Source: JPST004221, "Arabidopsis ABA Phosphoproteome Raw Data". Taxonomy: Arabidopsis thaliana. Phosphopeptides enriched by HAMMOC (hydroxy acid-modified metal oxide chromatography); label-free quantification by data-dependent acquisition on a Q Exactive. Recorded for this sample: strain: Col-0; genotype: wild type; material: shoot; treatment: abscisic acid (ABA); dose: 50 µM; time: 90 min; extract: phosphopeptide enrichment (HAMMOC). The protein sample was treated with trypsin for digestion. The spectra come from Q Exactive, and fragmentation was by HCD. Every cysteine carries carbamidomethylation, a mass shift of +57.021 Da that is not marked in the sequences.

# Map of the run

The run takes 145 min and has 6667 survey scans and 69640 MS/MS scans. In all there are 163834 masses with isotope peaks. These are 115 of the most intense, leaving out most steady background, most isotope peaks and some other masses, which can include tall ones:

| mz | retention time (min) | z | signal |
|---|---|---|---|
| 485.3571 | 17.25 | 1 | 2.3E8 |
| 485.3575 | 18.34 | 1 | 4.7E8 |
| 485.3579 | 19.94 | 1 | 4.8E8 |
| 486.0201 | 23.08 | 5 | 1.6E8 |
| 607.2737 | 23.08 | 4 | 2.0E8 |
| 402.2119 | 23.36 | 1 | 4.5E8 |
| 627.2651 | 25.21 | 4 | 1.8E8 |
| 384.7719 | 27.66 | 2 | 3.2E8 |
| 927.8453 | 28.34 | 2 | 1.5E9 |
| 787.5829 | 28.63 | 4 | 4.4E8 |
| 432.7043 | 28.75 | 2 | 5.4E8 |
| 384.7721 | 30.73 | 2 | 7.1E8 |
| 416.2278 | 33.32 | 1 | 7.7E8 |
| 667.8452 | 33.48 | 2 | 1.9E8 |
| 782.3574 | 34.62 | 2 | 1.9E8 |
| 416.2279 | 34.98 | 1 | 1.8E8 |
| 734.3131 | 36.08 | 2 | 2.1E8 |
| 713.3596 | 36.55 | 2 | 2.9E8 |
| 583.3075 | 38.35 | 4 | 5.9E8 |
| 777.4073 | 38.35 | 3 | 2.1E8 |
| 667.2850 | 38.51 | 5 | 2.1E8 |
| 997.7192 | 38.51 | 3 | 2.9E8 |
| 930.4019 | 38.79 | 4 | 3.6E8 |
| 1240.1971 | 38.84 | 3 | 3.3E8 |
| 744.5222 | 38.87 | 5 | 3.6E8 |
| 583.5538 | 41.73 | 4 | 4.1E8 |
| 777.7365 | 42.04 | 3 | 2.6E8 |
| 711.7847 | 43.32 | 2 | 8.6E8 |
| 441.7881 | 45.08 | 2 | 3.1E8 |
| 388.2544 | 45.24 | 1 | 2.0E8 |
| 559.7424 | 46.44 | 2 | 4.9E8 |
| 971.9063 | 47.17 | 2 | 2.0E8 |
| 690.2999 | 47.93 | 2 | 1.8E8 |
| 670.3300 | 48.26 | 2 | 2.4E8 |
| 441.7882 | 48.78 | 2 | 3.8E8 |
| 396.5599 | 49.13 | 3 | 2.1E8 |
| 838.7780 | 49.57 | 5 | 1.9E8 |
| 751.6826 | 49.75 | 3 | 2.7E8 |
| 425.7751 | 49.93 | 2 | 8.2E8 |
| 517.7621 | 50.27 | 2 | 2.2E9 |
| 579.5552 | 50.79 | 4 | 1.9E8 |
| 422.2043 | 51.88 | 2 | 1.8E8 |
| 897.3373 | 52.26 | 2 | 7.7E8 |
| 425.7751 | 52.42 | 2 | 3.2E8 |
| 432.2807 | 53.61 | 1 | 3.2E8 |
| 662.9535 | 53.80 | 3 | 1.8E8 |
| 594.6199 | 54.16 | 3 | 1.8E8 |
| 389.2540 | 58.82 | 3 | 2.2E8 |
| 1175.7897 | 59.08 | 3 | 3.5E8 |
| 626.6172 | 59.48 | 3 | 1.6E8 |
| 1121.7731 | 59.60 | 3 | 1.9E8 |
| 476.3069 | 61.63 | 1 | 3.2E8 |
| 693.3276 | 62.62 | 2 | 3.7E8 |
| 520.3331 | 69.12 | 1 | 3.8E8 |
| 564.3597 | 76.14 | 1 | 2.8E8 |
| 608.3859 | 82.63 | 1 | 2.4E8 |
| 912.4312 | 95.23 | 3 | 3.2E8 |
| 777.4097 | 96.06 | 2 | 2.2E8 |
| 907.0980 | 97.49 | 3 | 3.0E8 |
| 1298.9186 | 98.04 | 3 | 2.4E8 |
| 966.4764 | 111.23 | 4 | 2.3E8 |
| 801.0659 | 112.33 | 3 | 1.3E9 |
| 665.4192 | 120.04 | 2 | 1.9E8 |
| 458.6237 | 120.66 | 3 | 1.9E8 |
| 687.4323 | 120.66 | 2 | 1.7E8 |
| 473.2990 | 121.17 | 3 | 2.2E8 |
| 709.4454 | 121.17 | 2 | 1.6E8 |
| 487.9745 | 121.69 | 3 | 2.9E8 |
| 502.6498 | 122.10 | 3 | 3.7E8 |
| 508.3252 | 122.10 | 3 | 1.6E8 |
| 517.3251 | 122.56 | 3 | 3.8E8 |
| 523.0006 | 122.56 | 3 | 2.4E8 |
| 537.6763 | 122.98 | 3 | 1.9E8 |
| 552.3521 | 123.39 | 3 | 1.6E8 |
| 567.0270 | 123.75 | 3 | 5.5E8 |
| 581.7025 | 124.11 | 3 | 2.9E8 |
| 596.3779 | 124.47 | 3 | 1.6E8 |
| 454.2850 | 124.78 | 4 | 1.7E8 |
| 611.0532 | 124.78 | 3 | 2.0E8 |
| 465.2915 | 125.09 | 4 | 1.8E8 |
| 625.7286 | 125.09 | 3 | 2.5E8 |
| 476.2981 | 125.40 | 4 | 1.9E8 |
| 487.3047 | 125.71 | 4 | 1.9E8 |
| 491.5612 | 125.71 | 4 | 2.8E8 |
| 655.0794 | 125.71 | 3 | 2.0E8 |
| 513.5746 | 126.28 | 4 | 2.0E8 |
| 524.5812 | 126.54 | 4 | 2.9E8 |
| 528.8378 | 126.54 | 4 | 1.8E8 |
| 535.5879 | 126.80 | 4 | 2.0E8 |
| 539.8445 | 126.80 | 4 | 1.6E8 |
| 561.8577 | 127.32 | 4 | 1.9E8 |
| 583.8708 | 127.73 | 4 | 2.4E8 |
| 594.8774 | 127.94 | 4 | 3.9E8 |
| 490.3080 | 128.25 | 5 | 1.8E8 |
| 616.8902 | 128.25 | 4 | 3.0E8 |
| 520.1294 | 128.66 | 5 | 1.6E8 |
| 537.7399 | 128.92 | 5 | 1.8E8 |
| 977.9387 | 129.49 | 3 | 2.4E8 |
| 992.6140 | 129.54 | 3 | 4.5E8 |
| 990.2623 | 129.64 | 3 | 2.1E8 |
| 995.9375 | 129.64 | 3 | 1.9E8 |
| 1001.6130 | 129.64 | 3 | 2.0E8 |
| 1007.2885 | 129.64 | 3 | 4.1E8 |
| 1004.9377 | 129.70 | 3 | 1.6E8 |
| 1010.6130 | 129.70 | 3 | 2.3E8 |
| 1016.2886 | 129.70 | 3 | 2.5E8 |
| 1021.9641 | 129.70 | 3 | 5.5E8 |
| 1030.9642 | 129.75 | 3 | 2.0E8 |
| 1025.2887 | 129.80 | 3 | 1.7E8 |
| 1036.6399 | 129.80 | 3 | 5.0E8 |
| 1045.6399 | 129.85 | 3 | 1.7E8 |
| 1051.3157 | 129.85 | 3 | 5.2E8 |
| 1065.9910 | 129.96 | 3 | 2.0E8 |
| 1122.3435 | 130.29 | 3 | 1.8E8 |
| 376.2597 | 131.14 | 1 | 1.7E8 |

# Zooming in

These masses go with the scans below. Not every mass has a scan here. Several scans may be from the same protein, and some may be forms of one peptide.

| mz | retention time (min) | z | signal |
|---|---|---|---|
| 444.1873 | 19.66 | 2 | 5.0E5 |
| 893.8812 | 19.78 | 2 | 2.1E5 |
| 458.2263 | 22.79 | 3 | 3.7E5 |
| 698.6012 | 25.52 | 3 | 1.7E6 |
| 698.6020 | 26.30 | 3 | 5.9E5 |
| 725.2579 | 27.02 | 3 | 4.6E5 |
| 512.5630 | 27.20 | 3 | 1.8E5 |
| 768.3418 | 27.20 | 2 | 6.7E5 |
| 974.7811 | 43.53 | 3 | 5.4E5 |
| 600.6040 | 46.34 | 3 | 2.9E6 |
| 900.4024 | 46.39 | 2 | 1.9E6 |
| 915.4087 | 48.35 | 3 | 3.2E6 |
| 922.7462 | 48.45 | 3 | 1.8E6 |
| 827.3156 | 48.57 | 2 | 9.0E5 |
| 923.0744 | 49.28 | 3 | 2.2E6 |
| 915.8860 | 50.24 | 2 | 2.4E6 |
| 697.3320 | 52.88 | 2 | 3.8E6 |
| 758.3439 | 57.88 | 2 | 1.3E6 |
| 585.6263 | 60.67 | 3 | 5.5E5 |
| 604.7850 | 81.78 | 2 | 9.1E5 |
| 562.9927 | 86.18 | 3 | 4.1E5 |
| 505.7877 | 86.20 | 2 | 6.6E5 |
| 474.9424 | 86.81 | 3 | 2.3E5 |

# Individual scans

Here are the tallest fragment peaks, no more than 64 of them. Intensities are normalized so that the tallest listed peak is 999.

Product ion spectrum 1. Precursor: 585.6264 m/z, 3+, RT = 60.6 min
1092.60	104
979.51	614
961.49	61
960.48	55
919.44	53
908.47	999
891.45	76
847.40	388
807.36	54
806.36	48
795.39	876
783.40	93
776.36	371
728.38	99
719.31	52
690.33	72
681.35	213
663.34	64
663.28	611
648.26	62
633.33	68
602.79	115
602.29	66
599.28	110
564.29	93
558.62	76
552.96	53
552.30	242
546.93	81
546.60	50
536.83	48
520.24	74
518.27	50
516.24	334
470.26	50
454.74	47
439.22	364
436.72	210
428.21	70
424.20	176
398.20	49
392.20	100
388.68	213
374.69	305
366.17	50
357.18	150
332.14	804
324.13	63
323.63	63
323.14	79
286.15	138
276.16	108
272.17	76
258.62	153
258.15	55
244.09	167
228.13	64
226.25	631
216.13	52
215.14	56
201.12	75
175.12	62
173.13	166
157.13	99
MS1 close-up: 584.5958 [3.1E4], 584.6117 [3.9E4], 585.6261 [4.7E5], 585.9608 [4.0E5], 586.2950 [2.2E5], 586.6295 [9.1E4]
Likeliest peptide: KSN(deam)GQM(ox)LAINEIYEK
ID confidence: 95%
Protein: Large ribosomal subunit protein eL20y (RPL18AB, P51418)
Identified fragments: 276.16 is y2, 439.22 is y3, 552.30 is y4, 681.35 is y5, 795.39 is y6, 398.20 is y6^2, 908.47 is y7, 454.74 is y7^2, 979.51 is y8, 1092.60 is y9, 216.13 is b2, 516.24 is b5, 258.62 is b5^2, 663.28 is b6, 332.14 is b6^2, 776.36 is b7, 388.68 is b7^2, 847.40 is b8, 424.20 is b8^2, 960.48 is b9, 602.29 is b11^2, 258.15 is y2-H2O, 891.45 is y7-NH3, 599.28 is b6-CH4SO, 323.14 is b6-H2O^2, 323.63 is b6-NH3^2, 783.40 is b8-CH4SO, 564.29 is p-CH4SO^3, 228.13 is internal IN, 244.09 is internal NE, 357.18 is internal INE, 428.21 is internal AINE, 470.26 is internal INEI, 520.24 is internal NEIY, 961.49 is b9 iso1

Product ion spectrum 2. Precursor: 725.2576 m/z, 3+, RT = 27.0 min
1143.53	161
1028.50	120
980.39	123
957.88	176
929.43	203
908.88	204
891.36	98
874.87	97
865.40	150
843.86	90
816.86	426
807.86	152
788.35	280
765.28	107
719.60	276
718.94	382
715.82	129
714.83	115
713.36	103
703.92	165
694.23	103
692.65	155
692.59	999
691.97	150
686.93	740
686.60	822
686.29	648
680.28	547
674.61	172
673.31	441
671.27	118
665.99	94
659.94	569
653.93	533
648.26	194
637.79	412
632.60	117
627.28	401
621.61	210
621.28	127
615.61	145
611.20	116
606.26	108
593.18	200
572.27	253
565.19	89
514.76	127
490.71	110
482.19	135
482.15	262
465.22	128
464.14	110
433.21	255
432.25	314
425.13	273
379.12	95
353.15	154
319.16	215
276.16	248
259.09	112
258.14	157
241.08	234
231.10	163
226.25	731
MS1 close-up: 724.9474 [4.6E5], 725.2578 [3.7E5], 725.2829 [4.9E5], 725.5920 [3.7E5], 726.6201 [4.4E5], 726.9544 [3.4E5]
Likeliest peptide: GSM(ox)NS(ph)DRSFSS(ph)S(ph)KDIGDK
ID confidence: 10%
Also possible: GS(ph)M(ox)NSDRSFSS(ph)S(ph)KDIGDK (confidence 10%); GSM(ox)NS(ph)DRSFS(ph)SS(ph)KDIGDK (confidence 5%); GS(ph)M(ox)NSDRSFS(ph)SS(ph)KDIGDK (confidence 5%)
Same sequence; the site is what is uncertain.
Protein: Protein IQ-DOMAIN 29 (IQD29, A0A1P8B0B7), if the peptide is right
Identified fragments (first sequence): 319.16 is y3, 432.25 is y4, 980.39 is b9-H3PO4, 490.71 is b9-H3PO4^2, 692.59 is p-H3PO4^3, 703.92 is p-CH4SO^3

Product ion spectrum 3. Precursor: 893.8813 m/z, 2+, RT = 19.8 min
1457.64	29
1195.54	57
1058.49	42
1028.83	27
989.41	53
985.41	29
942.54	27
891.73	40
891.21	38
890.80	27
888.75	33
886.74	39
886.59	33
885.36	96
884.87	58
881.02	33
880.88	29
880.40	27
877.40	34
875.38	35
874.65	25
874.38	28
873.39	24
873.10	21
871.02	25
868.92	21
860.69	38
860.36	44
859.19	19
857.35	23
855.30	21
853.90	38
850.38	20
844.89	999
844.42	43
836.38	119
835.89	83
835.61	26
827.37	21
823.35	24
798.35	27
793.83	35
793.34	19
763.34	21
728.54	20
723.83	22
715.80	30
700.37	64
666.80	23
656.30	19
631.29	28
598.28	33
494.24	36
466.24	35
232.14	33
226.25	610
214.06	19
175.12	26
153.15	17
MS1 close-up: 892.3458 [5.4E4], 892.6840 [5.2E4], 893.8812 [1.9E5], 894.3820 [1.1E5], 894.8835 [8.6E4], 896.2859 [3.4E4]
Likeliest peptide: IENHHQDDGLTQS(ph)GR
ID confidence: 65%
Also possible: IENHHQDDGLT(ph)QSGR (confidence 30%)
Same sequence; the site is what is uncertain.
Protein: Protein IQ-DOMAIN 29 (IQD29, A0A1P8B0B7)
Identified fragments (first sequence): 175.12 is y1, 232.14 is y2, 798.35 is y7, 494.24 is b4, 631.29 is b5, 874.38 is b7, 989.41 is b8, 700.37 is y7-H3PO4, 1058.49 is y10-H3PO4, 1195.54 is y11-H3PO4, 598.28 is y11-H3PO4^2, 666.80 is y12-H3PO4^2, 723.83 is y13-H3PO4^2, 857.35 is b7-NH3, 1457.64 is b13-H3PO4, 466.24 is a4, 844.89 is p-H3PO4^2, 884.87 is p-H2O^2, 885.36 is p-NH3^2

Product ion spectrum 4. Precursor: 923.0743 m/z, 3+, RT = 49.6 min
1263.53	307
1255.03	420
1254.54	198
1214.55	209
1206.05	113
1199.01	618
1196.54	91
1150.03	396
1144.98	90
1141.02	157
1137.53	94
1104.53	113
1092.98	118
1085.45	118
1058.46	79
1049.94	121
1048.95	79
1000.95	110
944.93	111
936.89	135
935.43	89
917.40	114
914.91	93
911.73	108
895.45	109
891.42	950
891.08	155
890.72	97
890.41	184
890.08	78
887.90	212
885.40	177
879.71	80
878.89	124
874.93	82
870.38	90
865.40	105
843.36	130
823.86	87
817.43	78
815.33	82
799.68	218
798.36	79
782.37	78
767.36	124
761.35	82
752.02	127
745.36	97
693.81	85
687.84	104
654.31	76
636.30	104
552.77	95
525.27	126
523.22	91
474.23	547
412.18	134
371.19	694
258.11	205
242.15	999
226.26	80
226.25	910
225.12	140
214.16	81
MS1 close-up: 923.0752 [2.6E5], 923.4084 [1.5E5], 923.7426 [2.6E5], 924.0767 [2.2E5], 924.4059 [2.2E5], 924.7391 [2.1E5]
Likeliest peptide: IQEPDAQIS(ph)SEN(deam)GNVASENTKPSDR
ID confidence: 85%
Protein: Protein IQ-DOMAIN 29 (IQD29, A0A1P8B0B7)
Identified fragments: 474.23 is y4, 817.43 is y7, 1104.53 is y10, 552.77 is y10^2, 687.84 is y13^2, 745.36 is y14^2, 936.89 is y17^2, 1092.98 is y20^2, 1199.01 is y22^2, 799.68 is y22^3, 1263.53 is y23^2, 242.15 is b2, 371.19 is b3, 654.31 is b6, 782.37 is b7, 895.45 is b8, 887.90 is y17-H3PO4^2, 1048.95 is y19-NH3^2, 1150.03 is y22-H3PO4^2, 1214.55 is y23-H3PO4^2, 1254.54 is y23-H2O^2, 1255.03 is y23-NH3^2, 225.12 is b2-NH3, 636.30 is b6-H2O, 214.16 is a2, 890.41 is p-H3PO4^3, 917.40 is p-NH3^3, 258.11 is internal QE, 412.18 is internal PDAQ, 525.27 is internal PDAQI

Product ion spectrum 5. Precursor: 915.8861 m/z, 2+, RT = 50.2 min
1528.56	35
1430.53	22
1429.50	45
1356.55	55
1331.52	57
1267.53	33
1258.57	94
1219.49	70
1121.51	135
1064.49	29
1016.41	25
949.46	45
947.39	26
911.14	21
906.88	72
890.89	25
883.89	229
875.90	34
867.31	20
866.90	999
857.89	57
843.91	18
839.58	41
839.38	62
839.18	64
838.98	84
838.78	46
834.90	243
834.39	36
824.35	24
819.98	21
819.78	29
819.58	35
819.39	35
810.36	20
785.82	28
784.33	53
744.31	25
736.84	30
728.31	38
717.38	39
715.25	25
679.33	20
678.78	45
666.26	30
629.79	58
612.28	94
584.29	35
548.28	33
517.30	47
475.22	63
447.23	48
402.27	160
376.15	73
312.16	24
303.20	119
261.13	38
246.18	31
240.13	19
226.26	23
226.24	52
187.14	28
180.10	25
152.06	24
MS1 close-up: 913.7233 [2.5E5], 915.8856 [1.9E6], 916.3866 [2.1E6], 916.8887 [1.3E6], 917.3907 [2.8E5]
Likeliest peptide: LM(ox)DVHGDYS(ph)AEDVGVK
ID confidence: 99%
Protein: Small ribosomal subunit protein eS1z (RPS3AA, Q9CAV0)
Identified fragments: 246.18 is y2, 303.20 is y3, 402.27 is y4, 517.30 is y5, 717.38 is y7, 1219.49 is y11, 1356.55 is y12, 678.78 is y12^2, 728.31 is y13^2, 785.82 is y14^2, 261.13 is b2, 376.15 is b3, 475.22 is b4, 612.28 is b5, 784.33 is b7, 947.39 is b8, 1429.50 is b12, 715.25 is b12^2, 1528.56 is b13, 949.46 is y9-H3PO4, 1064.49 is y10-H3PO4, 1121.51 is y11-H3PO4, 1258.57 is y12-H3PO4, 629.79 is y12-H3PO4^2, 679.33 is y13-H3PO4^2, 736.84 is y14-H3PO4^2, 312.16 is b3-CH4SO, 548.28 is b5-CH4SO, 1016.41 is b9-H3PO4, 1331.52 is b12-H3PO4, 666.26 is b12-H3PO4^2, 744.31 is b14-H3PO4^2, 447.23 is a4, 584.29 is a5, 866.90 is p-H3PO4^2, 883.89 is p-CH4SO^2, 906.88 is p-H2O^2

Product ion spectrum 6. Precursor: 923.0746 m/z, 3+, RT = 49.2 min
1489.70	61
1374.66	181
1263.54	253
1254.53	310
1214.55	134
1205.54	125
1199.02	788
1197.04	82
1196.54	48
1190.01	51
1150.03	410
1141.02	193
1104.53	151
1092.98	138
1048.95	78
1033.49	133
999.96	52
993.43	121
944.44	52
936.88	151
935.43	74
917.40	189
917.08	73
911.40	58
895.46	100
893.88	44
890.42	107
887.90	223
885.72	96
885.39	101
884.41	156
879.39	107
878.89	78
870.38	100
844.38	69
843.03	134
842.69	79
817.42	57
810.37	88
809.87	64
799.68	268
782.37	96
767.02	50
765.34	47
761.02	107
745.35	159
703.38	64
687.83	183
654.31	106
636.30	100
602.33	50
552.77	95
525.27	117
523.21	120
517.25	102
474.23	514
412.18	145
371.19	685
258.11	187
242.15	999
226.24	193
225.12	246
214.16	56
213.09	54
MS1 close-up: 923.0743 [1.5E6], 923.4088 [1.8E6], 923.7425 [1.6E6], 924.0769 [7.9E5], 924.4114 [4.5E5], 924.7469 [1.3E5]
The same precursor as scan 4 and at about the same time. Recurring here: scan 4's y10^2, y13^2, y14^2, y17^2, y20^2, y22^2, y22^3 and y23^2.
Likeliest peptide: IQEPDAQIS(ph)SEN(deam)GNVASENTKPSDR
ID confidence: 90%
Protein: Protein IQ-DOMAIN 29 (IQD29, A0A1P8B0B7)
Identified fragments: 474.23 is y4, 602.33 is y5, 703.38 is y6, 817.42 is y7, 1033.49 is y9, 517.25 is y9^2, 1104.53 is y10, 552.77 is y10^2, 1374.66 is y13, 687.83 is y13^2, 1489.70 is y14, 745.35 is y14^2, 809.87 is y15^2, 936.88 is y17^2, 993.43 is y18^2, 1092.98 is y20^2, 1199.02 is y22^2, 799.68 is y22^3, 1263.54 is y23^2, 842.69 is y23^3, 242.15 is b2, 371.19 is b3, 654.31 is b6, 782.37 is b7, 895.46 is b8, 844.38 is y16-H2O^2, 887.90 is y17-H3PO4^2, 944.44 is y18-H3PO4^2, 1048.95 is y19-NH3^2, 1150.03 is y22-H3PO4^2, 1190.01 is y22-H2O^2, 1214.55 is y23-H3PO4^2, 1254.53 is y23-H2O^2, 225.12 is b2-NH3, 636.30 is b6-H2O, 765.34 is b7-NH3, 214.16 is a2, 890.42 is p-H3PO4^3, 917.08 is p-H2O^3, 917.40 is p-NH3^3, 213.09 is internal PD, 258.11 is internal QE, 412.18 is internal PDAQ, 525.27 is internal PDAQI, 810.37 is y15^2 iso1, 843.03 is y23^3 iso1

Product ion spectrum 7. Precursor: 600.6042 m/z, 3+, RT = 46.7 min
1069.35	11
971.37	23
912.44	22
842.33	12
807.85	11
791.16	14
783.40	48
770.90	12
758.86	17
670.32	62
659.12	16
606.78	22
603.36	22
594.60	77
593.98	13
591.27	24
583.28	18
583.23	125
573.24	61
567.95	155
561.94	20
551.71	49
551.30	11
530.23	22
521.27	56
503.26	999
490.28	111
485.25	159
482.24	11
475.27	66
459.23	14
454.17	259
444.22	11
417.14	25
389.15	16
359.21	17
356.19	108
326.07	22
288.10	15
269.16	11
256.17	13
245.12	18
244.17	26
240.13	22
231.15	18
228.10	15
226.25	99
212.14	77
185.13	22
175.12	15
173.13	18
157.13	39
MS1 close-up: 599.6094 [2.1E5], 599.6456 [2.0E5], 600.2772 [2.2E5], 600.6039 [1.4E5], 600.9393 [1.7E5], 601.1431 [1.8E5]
Likeliest peptide: EDRGS(ph)GEEEKIPAFR
ID confidence: 90%
Protein: hypothetical protein (At3g57930, A0A384KMG5)
Identified fragments: 175.12 is y1, 490.28 is y4, 603.36 is y5, 1069.35 is b9, 842.33 is b8-H3PO4, 971.37 is b9-H3PO4, 606.78 is b11-H3PO4^2, 567.95 is p-H3PO4^3, 594.60 is p-H2O^3

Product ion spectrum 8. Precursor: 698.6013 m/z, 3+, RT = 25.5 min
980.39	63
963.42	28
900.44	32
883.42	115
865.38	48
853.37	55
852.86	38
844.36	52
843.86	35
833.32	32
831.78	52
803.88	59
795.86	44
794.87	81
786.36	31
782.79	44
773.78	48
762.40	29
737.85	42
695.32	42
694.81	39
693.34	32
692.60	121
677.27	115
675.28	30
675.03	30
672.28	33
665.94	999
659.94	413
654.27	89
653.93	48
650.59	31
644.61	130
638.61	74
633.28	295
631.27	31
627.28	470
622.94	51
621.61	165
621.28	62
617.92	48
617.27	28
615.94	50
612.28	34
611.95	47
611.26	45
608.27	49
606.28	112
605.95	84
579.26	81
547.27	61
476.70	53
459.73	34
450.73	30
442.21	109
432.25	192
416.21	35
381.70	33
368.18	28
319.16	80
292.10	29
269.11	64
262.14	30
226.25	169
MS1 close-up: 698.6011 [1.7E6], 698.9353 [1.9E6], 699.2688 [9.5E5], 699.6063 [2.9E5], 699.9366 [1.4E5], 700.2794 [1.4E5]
Likeliest peptide: GSM(ox)NSDRS(ph)FSS(ph)SKDIGDK
ID confidence: 50%
Also possible: GSM(ox)NS(ph)DRSFSS(ph)SKDIGDK (confidence 25%); GSM(ox)NSDRS(ph)FS(ph)SSKDIGDK (confidence 10%); GSM(ox)NSDRSFS(ph)S(ph)SKDIGDK (confidence 5%)
Same sequence; the site is what is uncertain.
Protein: Protein IQ-DOMAIN 29 (IQD29, A0A1P8B0B7)
Identified fragments (first sequence): 262.14 is y2, 319.16 is y3, 432.25 is y4, 547.27 is y5, 762.40 is y7, 381.70 is y7^2, 650.59 is y16^3, 292.10 is b3, 831.78 is b14^2, 416.21 is y8-H3PO4^2, 459.73 is y9-H3PO4^2, 694.81 is y12-H3PO4^2, 852.86 is y15-H3PO4^2, 833.32 is b8-H3PO4, 980.39 is b9-H3PO4, 782.79 is b14-H3PO4^2, 665.94 is p-H3PO4^3, 677.27 is p-CH4SO^3, 692.60 is p-H2O^3, 853.37 is y15-H3PO4^2 iso1

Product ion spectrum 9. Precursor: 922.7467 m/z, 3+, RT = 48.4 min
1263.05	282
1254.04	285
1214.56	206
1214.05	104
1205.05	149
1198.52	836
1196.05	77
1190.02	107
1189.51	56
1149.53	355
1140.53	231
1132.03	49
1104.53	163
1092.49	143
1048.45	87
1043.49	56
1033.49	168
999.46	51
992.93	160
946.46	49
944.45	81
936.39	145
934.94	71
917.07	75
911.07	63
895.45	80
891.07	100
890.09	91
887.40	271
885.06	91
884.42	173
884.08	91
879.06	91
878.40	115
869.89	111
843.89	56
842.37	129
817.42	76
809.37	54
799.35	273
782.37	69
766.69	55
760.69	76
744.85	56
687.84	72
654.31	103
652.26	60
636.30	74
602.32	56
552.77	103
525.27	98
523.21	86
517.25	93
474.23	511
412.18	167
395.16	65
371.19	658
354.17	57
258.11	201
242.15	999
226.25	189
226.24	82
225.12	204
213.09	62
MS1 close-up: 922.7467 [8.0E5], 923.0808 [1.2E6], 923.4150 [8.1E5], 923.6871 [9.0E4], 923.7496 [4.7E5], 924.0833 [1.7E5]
Compared with scan 4, this peptide measures about 0.98 Da lighter. Recurring here: scan 4's b6, b7, b8, y4, y7, y10, y10^2 and y13^2. Moved by the same mass, divided by the ion's charge: that scan's y14^2 to 744.85, y17^2 to 936.39, y20^2 to 1092.49, y22^2 to 1198.52, y22^3 to 799.35.
Likeliest peptide: IQEPDAQISS(ph)ENGNVASENTKPSDR
ID confidence: 90%
Also possible: IQEPDAQIS(ph)SENGNVASENTKPSDR (confidence 10%)
Same sequence; the site is what is uncertain.
Protein: Protein IQ-DOMAIN 29 (IQD29, A0A1P8B0B7)
Identified fragments (first sequence): 474.23 is y4, 602.32 is y5, 817.42 is y7, 946.46 is y8, 1033.49 is y9, 517.25 is y9^2, 1104.53 is y10, 552.77 is y10^2, 687.84 is y13^2, 744.85 is y14^2, 809.37 is y15^2, 936.39 is y17^2, 992.93 is y18^2, 1092.49 is y20^2, 1198.52 is y22^2, 799.35 is y22^3, 1263.05 is y23^2, 842.37 is y23^3, 242.15 is b2, 371.19 is b3, 654.31 is b6, 782.37 is b7, 895.45 is b8, 843.89 is y16-H3PO4^2, 887.40 is y17-H3PO4^2, 1048.45 is y19-NH3^2, 1043.49 is y20-H3PO4^2, 1149.53 is y22-H3PO4^2, 1189.51 is y22-H2O^2, 1190.02 is y22-NH3^2, 1214.05 is y23-H3PO4^2, 1254.04 is y23-H2O^2, 225.12 is b2-NH3, 354.17 is b3-NH3, 636.30 is b6-H2O, 890.09 is p-H3PO4^3, 917.07 is p-NH3^3, 213.09 is internal PD, 258.11 is internal QE, 412.18 is internal PDAQ, 525.27 is internal PDAQI, 1214.56 is y23-H3PO4^2 iso1

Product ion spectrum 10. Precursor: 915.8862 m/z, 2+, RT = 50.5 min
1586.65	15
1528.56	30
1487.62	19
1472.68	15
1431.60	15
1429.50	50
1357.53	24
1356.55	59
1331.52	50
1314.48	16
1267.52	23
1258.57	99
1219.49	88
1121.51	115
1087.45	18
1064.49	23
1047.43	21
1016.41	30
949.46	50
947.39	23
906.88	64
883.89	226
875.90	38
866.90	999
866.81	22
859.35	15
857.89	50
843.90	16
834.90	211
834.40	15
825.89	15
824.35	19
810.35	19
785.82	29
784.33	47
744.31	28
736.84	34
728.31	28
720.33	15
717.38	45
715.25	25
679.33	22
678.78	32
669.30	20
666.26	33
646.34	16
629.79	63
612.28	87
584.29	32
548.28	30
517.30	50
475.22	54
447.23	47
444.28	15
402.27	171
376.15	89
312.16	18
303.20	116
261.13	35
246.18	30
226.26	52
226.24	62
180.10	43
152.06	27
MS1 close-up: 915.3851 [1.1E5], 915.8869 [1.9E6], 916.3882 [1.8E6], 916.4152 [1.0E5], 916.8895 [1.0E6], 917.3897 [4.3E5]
The same precursor as scan 5 and at about the same time. The peaks in common include that scan's y4, y5, y7, y11, y12, y12^2, y13^2 and y14^2.
Likeliest peptide: LM(ox)DVHGDYS(ph)AEDVGVK
ID confidence: 99%
Protein: Small ribosomal subunit protein eS1z (RPS3AA, Q9CAV0)
Identified fragments: 246.18 is y2, 303.20 is y3, 402.27 is y4, 517.30 is y5, 646.34 is y6, 717.38 is y7, 1047.43 is y9, 1219.49 is y11, 1356.55 is y12, 678.78 is y12^2, 728.31 is y13^2, 785.82 is y14^2, 859.35 is y15^2, 261.13 is b2, 376.15 is b3, 475.22 is b4, 612.28 is b5, 669.30 is b6, 784.33 is b7, 947.39 is b8, 1314.48 is b11, 1429.50 is b12, 715.25 is b12^2, 1528.56 is b13, 949.46 is y9-H3PO4, 1064.49 is y10-H3PO4, 1121.51 is y11-H3PO4, 1258.57 is y12-H3PO4, 629.79 is y12-H3PO4^2, 679.33 is y13-H3PO4^2, 1472.68 is y14-H3PO4, 736.84 is y14-H3PO4^2, 810.35 is y15-H3PO4^2, 312.16 is b3-CH4SO, 548.28 is b5-CH4SO, 720.33 is b7-CH4SO, 1016.41 is b9-H3PO4, 1087.45 is b10-H3PO4, 1331.52 is b12-H3PO4, 666.26 is b12-H3PO4^2, 1487.62 is b14-H3PO4, 744.31 is b14-H3PO4^2, 447.23 is a4, 584.29 is a5, 866.90 is p-H3PO4^2, 883.89 is p-CH4SO^2, 906.88 is p-H2O^2

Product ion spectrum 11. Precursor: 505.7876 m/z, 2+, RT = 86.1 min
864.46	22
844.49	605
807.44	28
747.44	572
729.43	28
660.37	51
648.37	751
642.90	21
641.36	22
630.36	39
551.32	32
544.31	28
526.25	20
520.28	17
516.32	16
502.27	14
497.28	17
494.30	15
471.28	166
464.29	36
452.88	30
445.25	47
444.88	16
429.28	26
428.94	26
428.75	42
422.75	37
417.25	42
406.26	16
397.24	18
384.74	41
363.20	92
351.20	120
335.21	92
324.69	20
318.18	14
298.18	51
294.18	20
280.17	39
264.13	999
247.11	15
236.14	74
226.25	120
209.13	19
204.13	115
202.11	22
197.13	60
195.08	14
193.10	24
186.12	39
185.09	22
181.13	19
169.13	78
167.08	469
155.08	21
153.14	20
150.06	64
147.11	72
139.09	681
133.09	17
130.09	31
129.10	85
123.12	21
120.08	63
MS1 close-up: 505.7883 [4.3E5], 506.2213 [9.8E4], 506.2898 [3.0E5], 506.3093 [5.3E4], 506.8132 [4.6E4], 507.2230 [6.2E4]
Likeliest peptide: S(-h2o)PPVPSLFGK
ID confidence: 90%
Protein: SIT4 phosphatase-associated family protein (At3g45190, F4J5I0)
Identified fragments: 147.11 is y1, 204.13 is y2, 351.20 is y3, 464.29 is y4, 551.32 is y5, 648.37 is y6, 324.69 is y6^2, 747.44 is y7, 844.49 is y8, 422.75 is y8^2, 471.28 is y9^2, 167.08 is b2, 264.13 is b3, 363.20 is b4, 660.37 is b7, 807.44 is b8, 864.46 is b9, 129.10 is y1-H2O, 130.09 is y1-NH3, 186.12 is y2-H2O, 630.36 is y6-H2O, 729.43 is y7-H2O, 139.09 is a2, 236.14 is a3, 335.21 is a4, 497.28 is p-NH3^2, 169.13 is internal PV-CO, 185.09 is internal PS, 197.13 is internal PV, 280.17 is internal PSL-H2O, 294.18 is internal PPV, 298.18 is internal PSL, 318.18 is internal LFG, 397.24 is internal VPSL, 445.25 is internal PSLF, 494.30 is internal PVPSL, 502.27 is internal PSLFG, 641.36 is internal PVPSLF, 120.08 is immonium F

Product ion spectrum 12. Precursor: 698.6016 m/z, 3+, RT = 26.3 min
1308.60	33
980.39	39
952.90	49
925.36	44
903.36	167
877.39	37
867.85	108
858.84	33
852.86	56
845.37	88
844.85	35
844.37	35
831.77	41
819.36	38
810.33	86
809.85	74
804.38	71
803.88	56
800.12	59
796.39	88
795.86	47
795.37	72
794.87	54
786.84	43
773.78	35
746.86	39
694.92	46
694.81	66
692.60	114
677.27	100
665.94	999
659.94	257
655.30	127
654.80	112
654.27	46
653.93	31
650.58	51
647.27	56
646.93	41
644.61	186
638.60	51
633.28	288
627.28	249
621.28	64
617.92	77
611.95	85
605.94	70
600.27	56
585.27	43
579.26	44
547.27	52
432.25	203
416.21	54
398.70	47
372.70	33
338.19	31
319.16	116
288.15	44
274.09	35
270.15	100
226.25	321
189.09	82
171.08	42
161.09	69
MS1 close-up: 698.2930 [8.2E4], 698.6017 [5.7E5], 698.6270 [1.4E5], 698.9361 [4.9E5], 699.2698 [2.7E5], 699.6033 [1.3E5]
Likeliest peptide: GSM(ox)NSDRS(ph)FSSS(ph)KDIGDK
ID confidence: 40%
Also possible: GSM(ox)NSDRSFS(ph)SS(ph)KDIGDK (confidence 25%); GSM(ox)NSDRS(ph)FSS(ph)SKDIGDK (confidence 10%); GSM(ox)NSDRSFS(ph)S(ph)SKDIGDK (confidence 10%)
Same sequence; the site is what is uncertain.
Protein: Protein IQ-DOMAIN 29 (IQD29, A0A1P8B0B7)
Identified fragments (first sequence): 319.16 is y3, 432.25 is y4, 547.27 is y5, 338.19 is y6^2, 650.58 is y16^3, 831.77 is b14^2, 372.70 is y7-H3PO4^2, 416.21 is y8-H3PO4^2, 694.81 is y12-H3PO4^2, 852.86 is y15-H3PO4^2, 274.09 is b3-H2O, 980.39 is b9-H3PO4, 867.85 is b16-H3PO4^2, 925.36 is b17-H3PO4^2, 665.94 is p-H3PO4^3, 677.27 is p-CH4SO^3, 692.60 is p-H2O^3

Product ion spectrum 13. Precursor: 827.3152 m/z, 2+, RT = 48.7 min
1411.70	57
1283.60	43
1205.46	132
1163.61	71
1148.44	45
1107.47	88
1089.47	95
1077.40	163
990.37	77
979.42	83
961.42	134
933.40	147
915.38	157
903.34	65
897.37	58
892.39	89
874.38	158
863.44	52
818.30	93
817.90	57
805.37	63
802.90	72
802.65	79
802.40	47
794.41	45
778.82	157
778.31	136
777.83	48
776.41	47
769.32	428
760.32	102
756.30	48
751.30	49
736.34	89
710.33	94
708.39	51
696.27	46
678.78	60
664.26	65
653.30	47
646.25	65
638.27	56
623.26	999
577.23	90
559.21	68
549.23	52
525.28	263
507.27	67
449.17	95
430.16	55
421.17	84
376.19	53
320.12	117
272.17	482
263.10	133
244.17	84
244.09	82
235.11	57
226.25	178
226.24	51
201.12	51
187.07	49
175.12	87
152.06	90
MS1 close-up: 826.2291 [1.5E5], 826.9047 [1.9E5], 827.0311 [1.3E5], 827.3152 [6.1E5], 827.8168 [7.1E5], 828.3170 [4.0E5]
Likeliest peptide: FDGEGASSS(ph)IPSS(ph)PR
ID confidence: 95%
Protein: Rop guanine nucleotide exchange factor 1 (ROPGEF1, Q93ZY2)
Identified fragments: 175.12 is y1, 272.17 is y2, 623.26 is y5, 736.34 is y6, 903.34 is y7, 990.37 is y8, 1077.40 is y9, 1148.44 is y10, 1205.46 is y11, 696.27 is y13^2, 263.10 is b2, 320.12 is b3, 449.17 is b4, 577.23 is b6, 664.26 is b7, 751.30 is b8, 525.28 is y5-H3PO4, 805.37 is y7-H3PO4, 892.39 is y8-H3PO4, 979.42 is y9-H3PO4, 1107.47 is y11-H3PO4, 559.21 is b6-H2O, 646.25 is b7-H2O, 933.40 is b10-H3PO4, 235.11 is a2, 421.17 is a4, 549.23 is a6, 818.30 is p-H2O^2, 187.07 is internal GE, 244.09 is internal GEG

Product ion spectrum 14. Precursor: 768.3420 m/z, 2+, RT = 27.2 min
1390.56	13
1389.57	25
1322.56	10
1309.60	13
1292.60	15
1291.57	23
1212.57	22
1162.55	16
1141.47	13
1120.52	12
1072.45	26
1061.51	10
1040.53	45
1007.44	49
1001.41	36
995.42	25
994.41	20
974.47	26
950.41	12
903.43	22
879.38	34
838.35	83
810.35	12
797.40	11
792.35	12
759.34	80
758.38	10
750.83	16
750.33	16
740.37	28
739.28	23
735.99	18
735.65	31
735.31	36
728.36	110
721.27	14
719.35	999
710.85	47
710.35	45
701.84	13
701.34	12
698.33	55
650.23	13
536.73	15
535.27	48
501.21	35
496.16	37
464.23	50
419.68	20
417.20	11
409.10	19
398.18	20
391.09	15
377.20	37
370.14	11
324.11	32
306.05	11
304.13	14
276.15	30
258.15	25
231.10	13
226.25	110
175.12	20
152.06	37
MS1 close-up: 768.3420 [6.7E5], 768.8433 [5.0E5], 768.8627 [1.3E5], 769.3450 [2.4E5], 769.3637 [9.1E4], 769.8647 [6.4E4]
Likeliest peptide: RS(ph)GDATAVYASTEK
ID confidence: 99%
Protein: Bifunctional UDP-glucose 4-epimerase and UDP-xylose 4-epimerase 1 (UGE1, Q42605)
Identified fragments: 276.15 is y2, 377.20 is y3, 464.23 is y4, 535.27 is y5, 698.33 is y6, 797.40 is y7, 1040.53 is y10, 1212.57 is y12, 324.11 is b2, 496.16 is b4, 739.28 is b7, 370.14 is b7^2, 838.35 is b8, 419.68 is b8^2, 1001.41 is b9, 501.21 is b9^2, 1072.45 is b10, 536.73 is b10^2, 1389.57 is b13, 258.15 is y2-H2O, 398.18 is b4-H3PO4, 650.23 is b6-H2O, 721.27 is b7-H2O, 740.37 is b8-H3PO4, 903.43 is b9-H3PO4, 974.47 is b10-H3PO4, 1061.51 is b11-H3PO4, 1141.47 is b11-H2O, 1162.55 is b12-H3PO4, 810.35 is a8, 719.35 is p-H3PO4^2, 759.34 is p-H2O^2, 231.10 is internal TE

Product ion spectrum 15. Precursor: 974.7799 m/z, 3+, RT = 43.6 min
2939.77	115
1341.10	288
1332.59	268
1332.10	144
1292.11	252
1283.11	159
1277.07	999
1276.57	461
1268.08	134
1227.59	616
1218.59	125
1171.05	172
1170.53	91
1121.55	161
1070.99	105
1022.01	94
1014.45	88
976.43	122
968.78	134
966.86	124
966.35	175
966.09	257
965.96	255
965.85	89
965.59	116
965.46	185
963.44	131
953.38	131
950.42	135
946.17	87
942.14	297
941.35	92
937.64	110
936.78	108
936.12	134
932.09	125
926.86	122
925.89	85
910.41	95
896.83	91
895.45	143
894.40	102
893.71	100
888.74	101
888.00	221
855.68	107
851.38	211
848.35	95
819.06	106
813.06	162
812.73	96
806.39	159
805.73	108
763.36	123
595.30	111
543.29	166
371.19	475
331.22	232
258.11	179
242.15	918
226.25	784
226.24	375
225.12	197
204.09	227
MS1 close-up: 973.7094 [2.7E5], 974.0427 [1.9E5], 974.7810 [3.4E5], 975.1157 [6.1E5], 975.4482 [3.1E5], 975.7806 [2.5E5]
Likeliest peptide: IQEPDAQISS(ph)ENGNVASENTKPSDRR
ID confidence: 45%
Also possible: IQEPDAQIS(ph)SENGNVASENTKPSDRR (confidence 35%); IQEPDAQISSENGNVASENTKPS(ph)DRR (confidence 5%)
Same sequence; the site is what is uncertain.
Protein: Protein IQ-DOMAIN 29 (IQD29, A0A1P8B0B7)
Identified fragments (first sequence): 331.22 is y2, 595.30 is y10^2, 1014.45 is y18^2, 1070.99 is y19^2, 1170.53 is y21^2, 1276.57 is y23^2, 851.38 is y23^3, 1341.10 is y24^2, 894.40 is y24^3, 242.15 is b2, 371.19 is b3, 895.45 is b8, 1022.01 is y19-H3PO4^2, 1121.55 is y21-H3PO4^2, 1227.59 is y23-H3PO4^2, 1292.11 is y24-H3PO4^2, 1332.59 is y24-NH3^2, 225.12 is b2-NH3, 965.46 is b9-NH3, 968.78 is p-H2O^3, 1277.07 is y23^2 iso1

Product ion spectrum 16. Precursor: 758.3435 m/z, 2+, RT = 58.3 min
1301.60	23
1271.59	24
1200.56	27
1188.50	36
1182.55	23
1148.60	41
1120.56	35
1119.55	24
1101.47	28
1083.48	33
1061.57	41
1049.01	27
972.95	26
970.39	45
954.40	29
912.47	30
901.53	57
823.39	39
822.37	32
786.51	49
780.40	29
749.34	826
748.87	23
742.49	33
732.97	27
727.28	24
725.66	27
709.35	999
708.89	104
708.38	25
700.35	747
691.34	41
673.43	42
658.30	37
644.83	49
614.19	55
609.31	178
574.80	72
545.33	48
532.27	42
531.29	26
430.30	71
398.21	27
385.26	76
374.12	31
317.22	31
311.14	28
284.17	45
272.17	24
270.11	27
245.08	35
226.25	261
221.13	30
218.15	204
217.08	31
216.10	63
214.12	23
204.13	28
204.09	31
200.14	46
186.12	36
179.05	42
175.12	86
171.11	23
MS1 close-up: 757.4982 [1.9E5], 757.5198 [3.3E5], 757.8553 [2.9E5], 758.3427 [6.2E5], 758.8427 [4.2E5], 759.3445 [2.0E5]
Likeliest peptide: EAS(ph)SCDLKDLVAK
ID confidence: 99%
Protein: Small ribosomal subunit protein eS1z (RPS3AA, Q9CAV0)
Identified fragments: 218.15 is y2, 317.22 is y3, 430.30 is y4, 545.33 is y5, 673.43 is y6, 786.51 is y7, 901.53 is y8, 1061.57 is y9, 531.29 is y9^2, 1148.60 is y10, 574.80 is y10^2, 658.30 is y11^2, 200.14 is y2-H2O, 609.31 is y11-H3PO4^2, 644.83 is y12-H3PO4^2, 270.11 is b3-H3PO4, 1200.56 is b11-H3PO4, 1271.59 is b12-H3PO4, 709.35 is p-H3PO4^2, 749.34 is p-H2O^2, 171.11 is internal VA

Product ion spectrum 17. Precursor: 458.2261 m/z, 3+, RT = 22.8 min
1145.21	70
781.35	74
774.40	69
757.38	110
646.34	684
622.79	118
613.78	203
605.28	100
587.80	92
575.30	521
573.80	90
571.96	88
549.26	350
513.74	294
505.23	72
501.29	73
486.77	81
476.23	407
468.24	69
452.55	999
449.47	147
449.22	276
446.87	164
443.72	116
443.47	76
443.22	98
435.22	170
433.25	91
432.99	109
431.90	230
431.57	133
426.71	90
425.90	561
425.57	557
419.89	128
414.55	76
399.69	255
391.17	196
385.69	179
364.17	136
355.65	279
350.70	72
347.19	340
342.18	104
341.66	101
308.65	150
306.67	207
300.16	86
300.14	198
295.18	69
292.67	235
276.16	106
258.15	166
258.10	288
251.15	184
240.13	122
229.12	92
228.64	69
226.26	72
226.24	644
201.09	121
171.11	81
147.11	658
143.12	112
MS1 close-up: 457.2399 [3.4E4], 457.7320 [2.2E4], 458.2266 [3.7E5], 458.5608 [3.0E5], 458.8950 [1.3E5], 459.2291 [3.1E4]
Likeliest peptide: KRS(ph)FQAVEAEK
ID confidence: 99%
Protein: Protein IQ-DOMAIN 29 (IQD29, A0A1P8B0B7)
Identified fragments: 147.11 is y1, 276.16 is y2, 347.19 is y3, 476.23 is y4, 575.30 is y5, 646.34 is y6, 774.40 is y7, 622.79 is y10^2, 300.14 is b4^2, 364.17 is b5^2, 399.69 is b6^2, 449.22 is b7^2, 513.74 is b8^2, 549.26 is b9^2, 613.78 is b10^2, 258.15 is y2-H2O, 757.38 is y7-NH3, 573.80 is y10-H3PO4^2, 501.29 is b4-H3PO4, 251.15 is b4-H3PO4^2, 355.65 is b5-NH3^2, 781.35 is b6-NH3, 350.70 is b6-H3PO4^2, 391.17 is b6-NH3^2, 505.23 is b8-NH3^2, 425.57 is p-H3PO4^3, 452.55 is p-NH3^3, 143.12 is internal AV-CO, 171.11 is internal AV, 201.09 is internal EA, 229.12 is internal VE, 300.16 is internal AVE, 425.90 is p-H3PO4^3 iso1

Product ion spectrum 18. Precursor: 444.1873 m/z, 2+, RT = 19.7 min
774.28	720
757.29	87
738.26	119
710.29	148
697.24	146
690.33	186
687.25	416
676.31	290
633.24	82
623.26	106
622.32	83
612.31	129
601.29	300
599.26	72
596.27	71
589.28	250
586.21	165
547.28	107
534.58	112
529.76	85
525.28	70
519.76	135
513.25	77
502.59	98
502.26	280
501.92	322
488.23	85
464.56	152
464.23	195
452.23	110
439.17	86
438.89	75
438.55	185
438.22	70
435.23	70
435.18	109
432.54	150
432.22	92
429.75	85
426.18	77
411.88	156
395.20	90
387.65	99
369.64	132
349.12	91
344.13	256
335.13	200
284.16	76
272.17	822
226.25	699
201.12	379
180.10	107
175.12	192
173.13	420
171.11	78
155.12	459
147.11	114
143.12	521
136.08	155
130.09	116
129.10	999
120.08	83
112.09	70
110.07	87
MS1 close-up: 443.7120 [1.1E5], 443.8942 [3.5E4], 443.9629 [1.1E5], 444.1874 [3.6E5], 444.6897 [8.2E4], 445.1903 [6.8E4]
Likeliest peptide: LSTM(ox)S(ph)PR
ID confidence: 99%
Protein: Protein IQ-DOMAIN 29 (IQD29, A0A1P8B0B7)
Identified fragments: 175.12 is y1, 272.17 is y2, 439.17 is y3, 586.21 is y4, 687.25 is y5, 344.13 is y5^2, 774.28 is y6, 387.65 is y6^2, 201.12 is b2, 488.23 is y4-H3PO4, 589.28 is y5-H3PO4, 623.26 is y5-CH4SO, 335.13 is y5-H2O^2, 676.31 is y6-H3PO4, 710.29 is y6-CH4SO, 284.16 is b3-H2O, 173.13 is a2, 395.20 is p-H3PO4^2, 435.18 is p-H2O^2, 112.09 is immonium R-NH3

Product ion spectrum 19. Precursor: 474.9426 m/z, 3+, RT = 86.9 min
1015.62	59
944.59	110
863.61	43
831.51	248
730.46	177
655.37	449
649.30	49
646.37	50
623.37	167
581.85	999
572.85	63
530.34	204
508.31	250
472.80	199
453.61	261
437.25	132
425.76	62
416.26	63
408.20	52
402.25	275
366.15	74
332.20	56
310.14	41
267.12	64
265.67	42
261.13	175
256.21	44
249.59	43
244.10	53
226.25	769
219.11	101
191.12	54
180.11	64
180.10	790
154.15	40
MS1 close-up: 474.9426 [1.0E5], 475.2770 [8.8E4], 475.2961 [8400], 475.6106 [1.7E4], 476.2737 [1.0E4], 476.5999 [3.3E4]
Likeliest peptide: IM(ox)FALTSIKGIGR
ID confidence: 99%
Protein: Small ribosomal subunit protein uS13z/uS13y/uS13x (RPS18A, P34788)
Identified fragments: 402.25 is y4, 530.34 is y5, 265.67 is y5^2, 730.46 is y7, 831.51 is y8, 416.26 is y8^2, 944.59 is y9, 472.80 is y9^2, 1015.62 is y10, 508.31 is y10^2, 581.85 is y11^2, 655.37 is y12^2, 437.25 is y12^3, 261.13 is b2, 408.20 is b3, 572.85 is y11-H2O^2, 623.37 is y12-CH4SO^2, 646.37 is y12-H2O^2, 453.61 is p-CH4SO^3, 191.12 is internal FA-CO, 219.11 is internal FA, 332.20 is internal FAL, 366.15 is internal M(ox)FA

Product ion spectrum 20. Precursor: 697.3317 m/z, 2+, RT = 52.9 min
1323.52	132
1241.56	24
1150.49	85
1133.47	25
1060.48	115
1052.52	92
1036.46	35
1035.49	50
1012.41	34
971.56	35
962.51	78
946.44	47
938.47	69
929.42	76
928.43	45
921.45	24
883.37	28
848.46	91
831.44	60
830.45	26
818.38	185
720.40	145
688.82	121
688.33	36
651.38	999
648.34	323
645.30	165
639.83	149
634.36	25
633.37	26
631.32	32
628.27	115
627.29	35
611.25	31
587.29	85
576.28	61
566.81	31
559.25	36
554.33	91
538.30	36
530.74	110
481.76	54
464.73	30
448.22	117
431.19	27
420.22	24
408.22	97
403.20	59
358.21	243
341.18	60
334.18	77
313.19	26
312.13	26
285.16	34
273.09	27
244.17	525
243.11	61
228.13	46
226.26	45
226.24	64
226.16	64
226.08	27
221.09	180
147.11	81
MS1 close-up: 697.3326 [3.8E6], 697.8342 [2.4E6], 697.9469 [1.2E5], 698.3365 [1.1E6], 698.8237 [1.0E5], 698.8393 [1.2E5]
Likeliest peptide: YGLNQS(ph)PPVNPK
ID confidence: 99%
Protein: Tetraspanin-18 (TOM2AH2, Q93XY5)
Identified fragments: 147.11 is y1, 244.17 is y2, 358.21 is y3, 554.33 is y5, 651.38 is y6, 818.38 is y7, 946.44 is y8, 1060.48 is y9, 530.74 is y9^2, 587.29 is y10^2, 221.09 is b2, 334.18 is b3, 448.22 is b4, 576.28 is b5, 1150.49 is b10, 226.16 is y2-H2O, 341.18 is y3-NH3, 634.36 is y6-NH3, 720.40 is y7-H3PO4, 848.46 is y8-H3PO4, 928.43 is y8-H2O, 929.42 is y8-NH3, 962.51 is y9-H3PO4, 481.76 is y9-H3PO4^2, 538.30 is y10-H3PO4^2, 566.81 is y11-H3PO4^2, 431.19 is b4-NH3, 559.25 is b5-NH3, 645.30 is b6-H3PO4, 938.47 is b9-H3PO4, 1052.52 is b10-H3PO4, 1133.47 is b10-NH3, 420.22 is a4, 648.34 is p-H3PO4^2, 688.33 is p-H2O^2, 688.82 is p-NH3^2, 228.13 is internal LN, 243.11 is internal NQ, 285.16 is internal GLN, 408.22 is internal PPVN

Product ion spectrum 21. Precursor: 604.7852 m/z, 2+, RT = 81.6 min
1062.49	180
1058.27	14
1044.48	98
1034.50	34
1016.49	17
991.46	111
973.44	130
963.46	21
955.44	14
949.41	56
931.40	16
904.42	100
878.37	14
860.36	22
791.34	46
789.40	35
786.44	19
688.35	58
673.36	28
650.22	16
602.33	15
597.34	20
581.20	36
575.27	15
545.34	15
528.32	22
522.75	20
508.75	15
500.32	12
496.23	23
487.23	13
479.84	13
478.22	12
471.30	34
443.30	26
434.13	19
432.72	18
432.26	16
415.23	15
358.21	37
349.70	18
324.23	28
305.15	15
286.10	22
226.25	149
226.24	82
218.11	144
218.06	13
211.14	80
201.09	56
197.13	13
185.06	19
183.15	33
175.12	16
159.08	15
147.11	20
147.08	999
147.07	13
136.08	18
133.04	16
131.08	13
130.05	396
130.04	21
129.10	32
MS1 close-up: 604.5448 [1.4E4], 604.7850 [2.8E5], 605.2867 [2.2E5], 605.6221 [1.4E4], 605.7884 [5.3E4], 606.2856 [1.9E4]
Likeliest peptide: no peptide assigned

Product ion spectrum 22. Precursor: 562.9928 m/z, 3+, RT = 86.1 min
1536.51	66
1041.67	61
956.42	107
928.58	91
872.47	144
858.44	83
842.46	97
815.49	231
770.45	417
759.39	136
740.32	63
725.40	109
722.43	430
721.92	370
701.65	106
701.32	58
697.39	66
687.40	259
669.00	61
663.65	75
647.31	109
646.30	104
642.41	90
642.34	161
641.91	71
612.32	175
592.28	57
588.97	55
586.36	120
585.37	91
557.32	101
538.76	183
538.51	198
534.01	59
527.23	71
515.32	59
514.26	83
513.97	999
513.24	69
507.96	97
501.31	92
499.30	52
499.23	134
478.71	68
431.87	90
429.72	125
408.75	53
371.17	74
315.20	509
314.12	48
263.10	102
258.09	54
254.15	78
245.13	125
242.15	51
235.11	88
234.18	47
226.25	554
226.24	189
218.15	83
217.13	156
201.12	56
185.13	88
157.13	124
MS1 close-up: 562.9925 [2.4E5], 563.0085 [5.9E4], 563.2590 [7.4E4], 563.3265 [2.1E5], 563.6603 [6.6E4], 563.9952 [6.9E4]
Likeliest peptide: FPCIQIIKTATVPAK
ID confidence: 99%
Protein: Large ribosomal subunit protein eL20y (RPL18AB, P51418) (or a close relative)
Identified fragments: 218.15 is y2, 315.20 is y3, 515.32 is y5, 586.36 is y6, 687.40 is y7, 815.49 is y8, 928.58 is y9, 1041.67 is y10, 585.37 is y11^2, 641.91 is y12^2, 721.92 is y13^2, 770.45 is y14^2, 513.97 is y14^3, 245.13 is b2, 646.30 is b5, 759.39 is b6, 872.47 is b7, 201.12 is y2-NH3, 217.13 is a2, 557.32 is p-NH3^3, 371.17 is internal PCI, 499.23 is internal PCIQ, 612.32 is internal PCIQI, 642.41 is y12^2 iso1, 722.43 is y13^2 iso1

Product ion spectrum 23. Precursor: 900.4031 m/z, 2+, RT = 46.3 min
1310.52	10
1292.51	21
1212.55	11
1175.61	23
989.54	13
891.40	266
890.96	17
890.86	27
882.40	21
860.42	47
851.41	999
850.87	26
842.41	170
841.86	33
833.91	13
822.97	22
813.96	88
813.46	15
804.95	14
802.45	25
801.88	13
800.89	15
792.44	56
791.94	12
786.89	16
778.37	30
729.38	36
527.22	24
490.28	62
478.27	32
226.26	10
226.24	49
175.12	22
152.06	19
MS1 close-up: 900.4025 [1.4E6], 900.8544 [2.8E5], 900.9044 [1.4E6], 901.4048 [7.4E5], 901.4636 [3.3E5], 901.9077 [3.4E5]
Likeliest peptide: EDRGS(ph)GEEEKIPAFR
ID confidence: 90%
Protein: hypothetical protein (At3g57930, A0A384KMG5)
Identified fragments: 175.12 is y1, 490.28 is y4, 989.54 is y8, 1175.61 is y10, 778.37 is y13^2, 1310.52 is b11, 729.38 is y13-H3PO4^2, 786.89 is y14-H3PO4^2, 527.22 is b5-H3PO4, 1212.55 is b11-H3PO4, 1292.51 is b11-H2O, 851.41 is p-H3PO4^2, 891.40 is p-H2O^2

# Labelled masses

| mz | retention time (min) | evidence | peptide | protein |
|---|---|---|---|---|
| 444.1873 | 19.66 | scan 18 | LSTM(ox)S(ph)PR | IQD29 |
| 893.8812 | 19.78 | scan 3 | IENHHQDDGLTQS(ph)GR (site uncertain) | IQD29 |
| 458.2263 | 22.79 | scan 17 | KRS(ph)FQAVEAEK | IQD29 |
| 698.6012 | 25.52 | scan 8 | GSM(ox)NSDRS(ph)FSS(ph)SKDIGDK (site uncertain) | IQD29 |
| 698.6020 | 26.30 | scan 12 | GSM(ox)NSDRS(ph)FSSS(ph)KDIGDK (site uncertain) | IQD29 |
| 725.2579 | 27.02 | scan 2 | GSM(ox)NS(ph)DRSFSS(ph)S(ph)KDIGDK (only a guess) | IQD29, if the peptide is right |
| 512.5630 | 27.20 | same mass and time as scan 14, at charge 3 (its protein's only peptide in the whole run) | RS(ph)GDATAVYASTEK | UGE1 (rests on one peptide) |
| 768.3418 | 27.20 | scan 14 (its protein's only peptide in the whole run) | RS(ph)GDATAVYASTEK | UGE1 (rests on one peptide) |
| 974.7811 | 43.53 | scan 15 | IQEPDAQISS(ph)ENGNVASENTKPSDRR (site uncertain) | IQD29 |
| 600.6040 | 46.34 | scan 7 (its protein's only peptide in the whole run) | EDRGS(ph)GEEEKIPAFR | hypothetical protein (A0A384KMG5) (rests on one peptide) |
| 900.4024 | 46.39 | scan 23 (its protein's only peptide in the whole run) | EDRGS(ph)GEEEKIPAFR | hypothetical protein (A0A384KMG5) (rests on one peptide) |
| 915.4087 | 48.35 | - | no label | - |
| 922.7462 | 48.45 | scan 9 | IQEPDAQISS(ph)ENGNVASENTKPSDR (site uncertain) | IQD29 |
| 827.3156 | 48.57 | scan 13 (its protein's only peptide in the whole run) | FDGEGASSS(ph)IPSS(ph)PR | ROPGEF1 (rests on one peptide) |
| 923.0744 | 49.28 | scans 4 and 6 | IQEPDAQIS(ph)SEN(deam)GNVASENTKPSDR | IQD29 |
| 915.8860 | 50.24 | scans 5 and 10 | LM(ox)DVHGDYS(ph)AEDVGVK | RPS3AA |
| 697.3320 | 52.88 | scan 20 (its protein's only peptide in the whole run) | YGLNQS(ph)PPVNPK | TOM2AH2 (rests on one peptide) |
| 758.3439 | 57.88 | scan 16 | EAS(ph)SCDLKDLVAK | RPS3AA |
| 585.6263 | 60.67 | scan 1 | KSN(deam)GQM(ox)LAINEIYEK | RPL18AB |
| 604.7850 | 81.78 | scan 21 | no label | - |
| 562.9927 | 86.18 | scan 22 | FPCIQIIKTATVPAK | RPL18AB (or a close relative) |
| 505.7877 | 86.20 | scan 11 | S(-h2o)PPVPSLFGK | SIT4 phosphatase-associated family protein (F4J5I0) |
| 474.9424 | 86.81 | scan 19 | IM(ox)FALTSIKGIGR | RPS18A |

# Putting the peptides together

- Scans 1 and 22: 2 peptides of Large ribosomal subunit protein eL20y (RPL18AB, P51418). These scans cover residues 55-69 and 120-134 of its 178 residues. 1 of the peptides could also come from a close relative.
- Scans 3, 4, 6, 8, 9, 12, 15, 17 and 18: 6 peptides of Protein IQ-DOMAIN 29 (IQD29, A0A1P8B0B7). These scans cover residues 265-275, 461-486, 493-507, 555-561 and 572-589 of its 597 residues. Scan 2 may belong here too.
- Scans 5, 10 and 16: 2 peptides of Small ribosomal subunit protein eS1z (RPS3AA, Q9CAV0). These scans cover residues 175-187 and 228-243 of its 262 residues.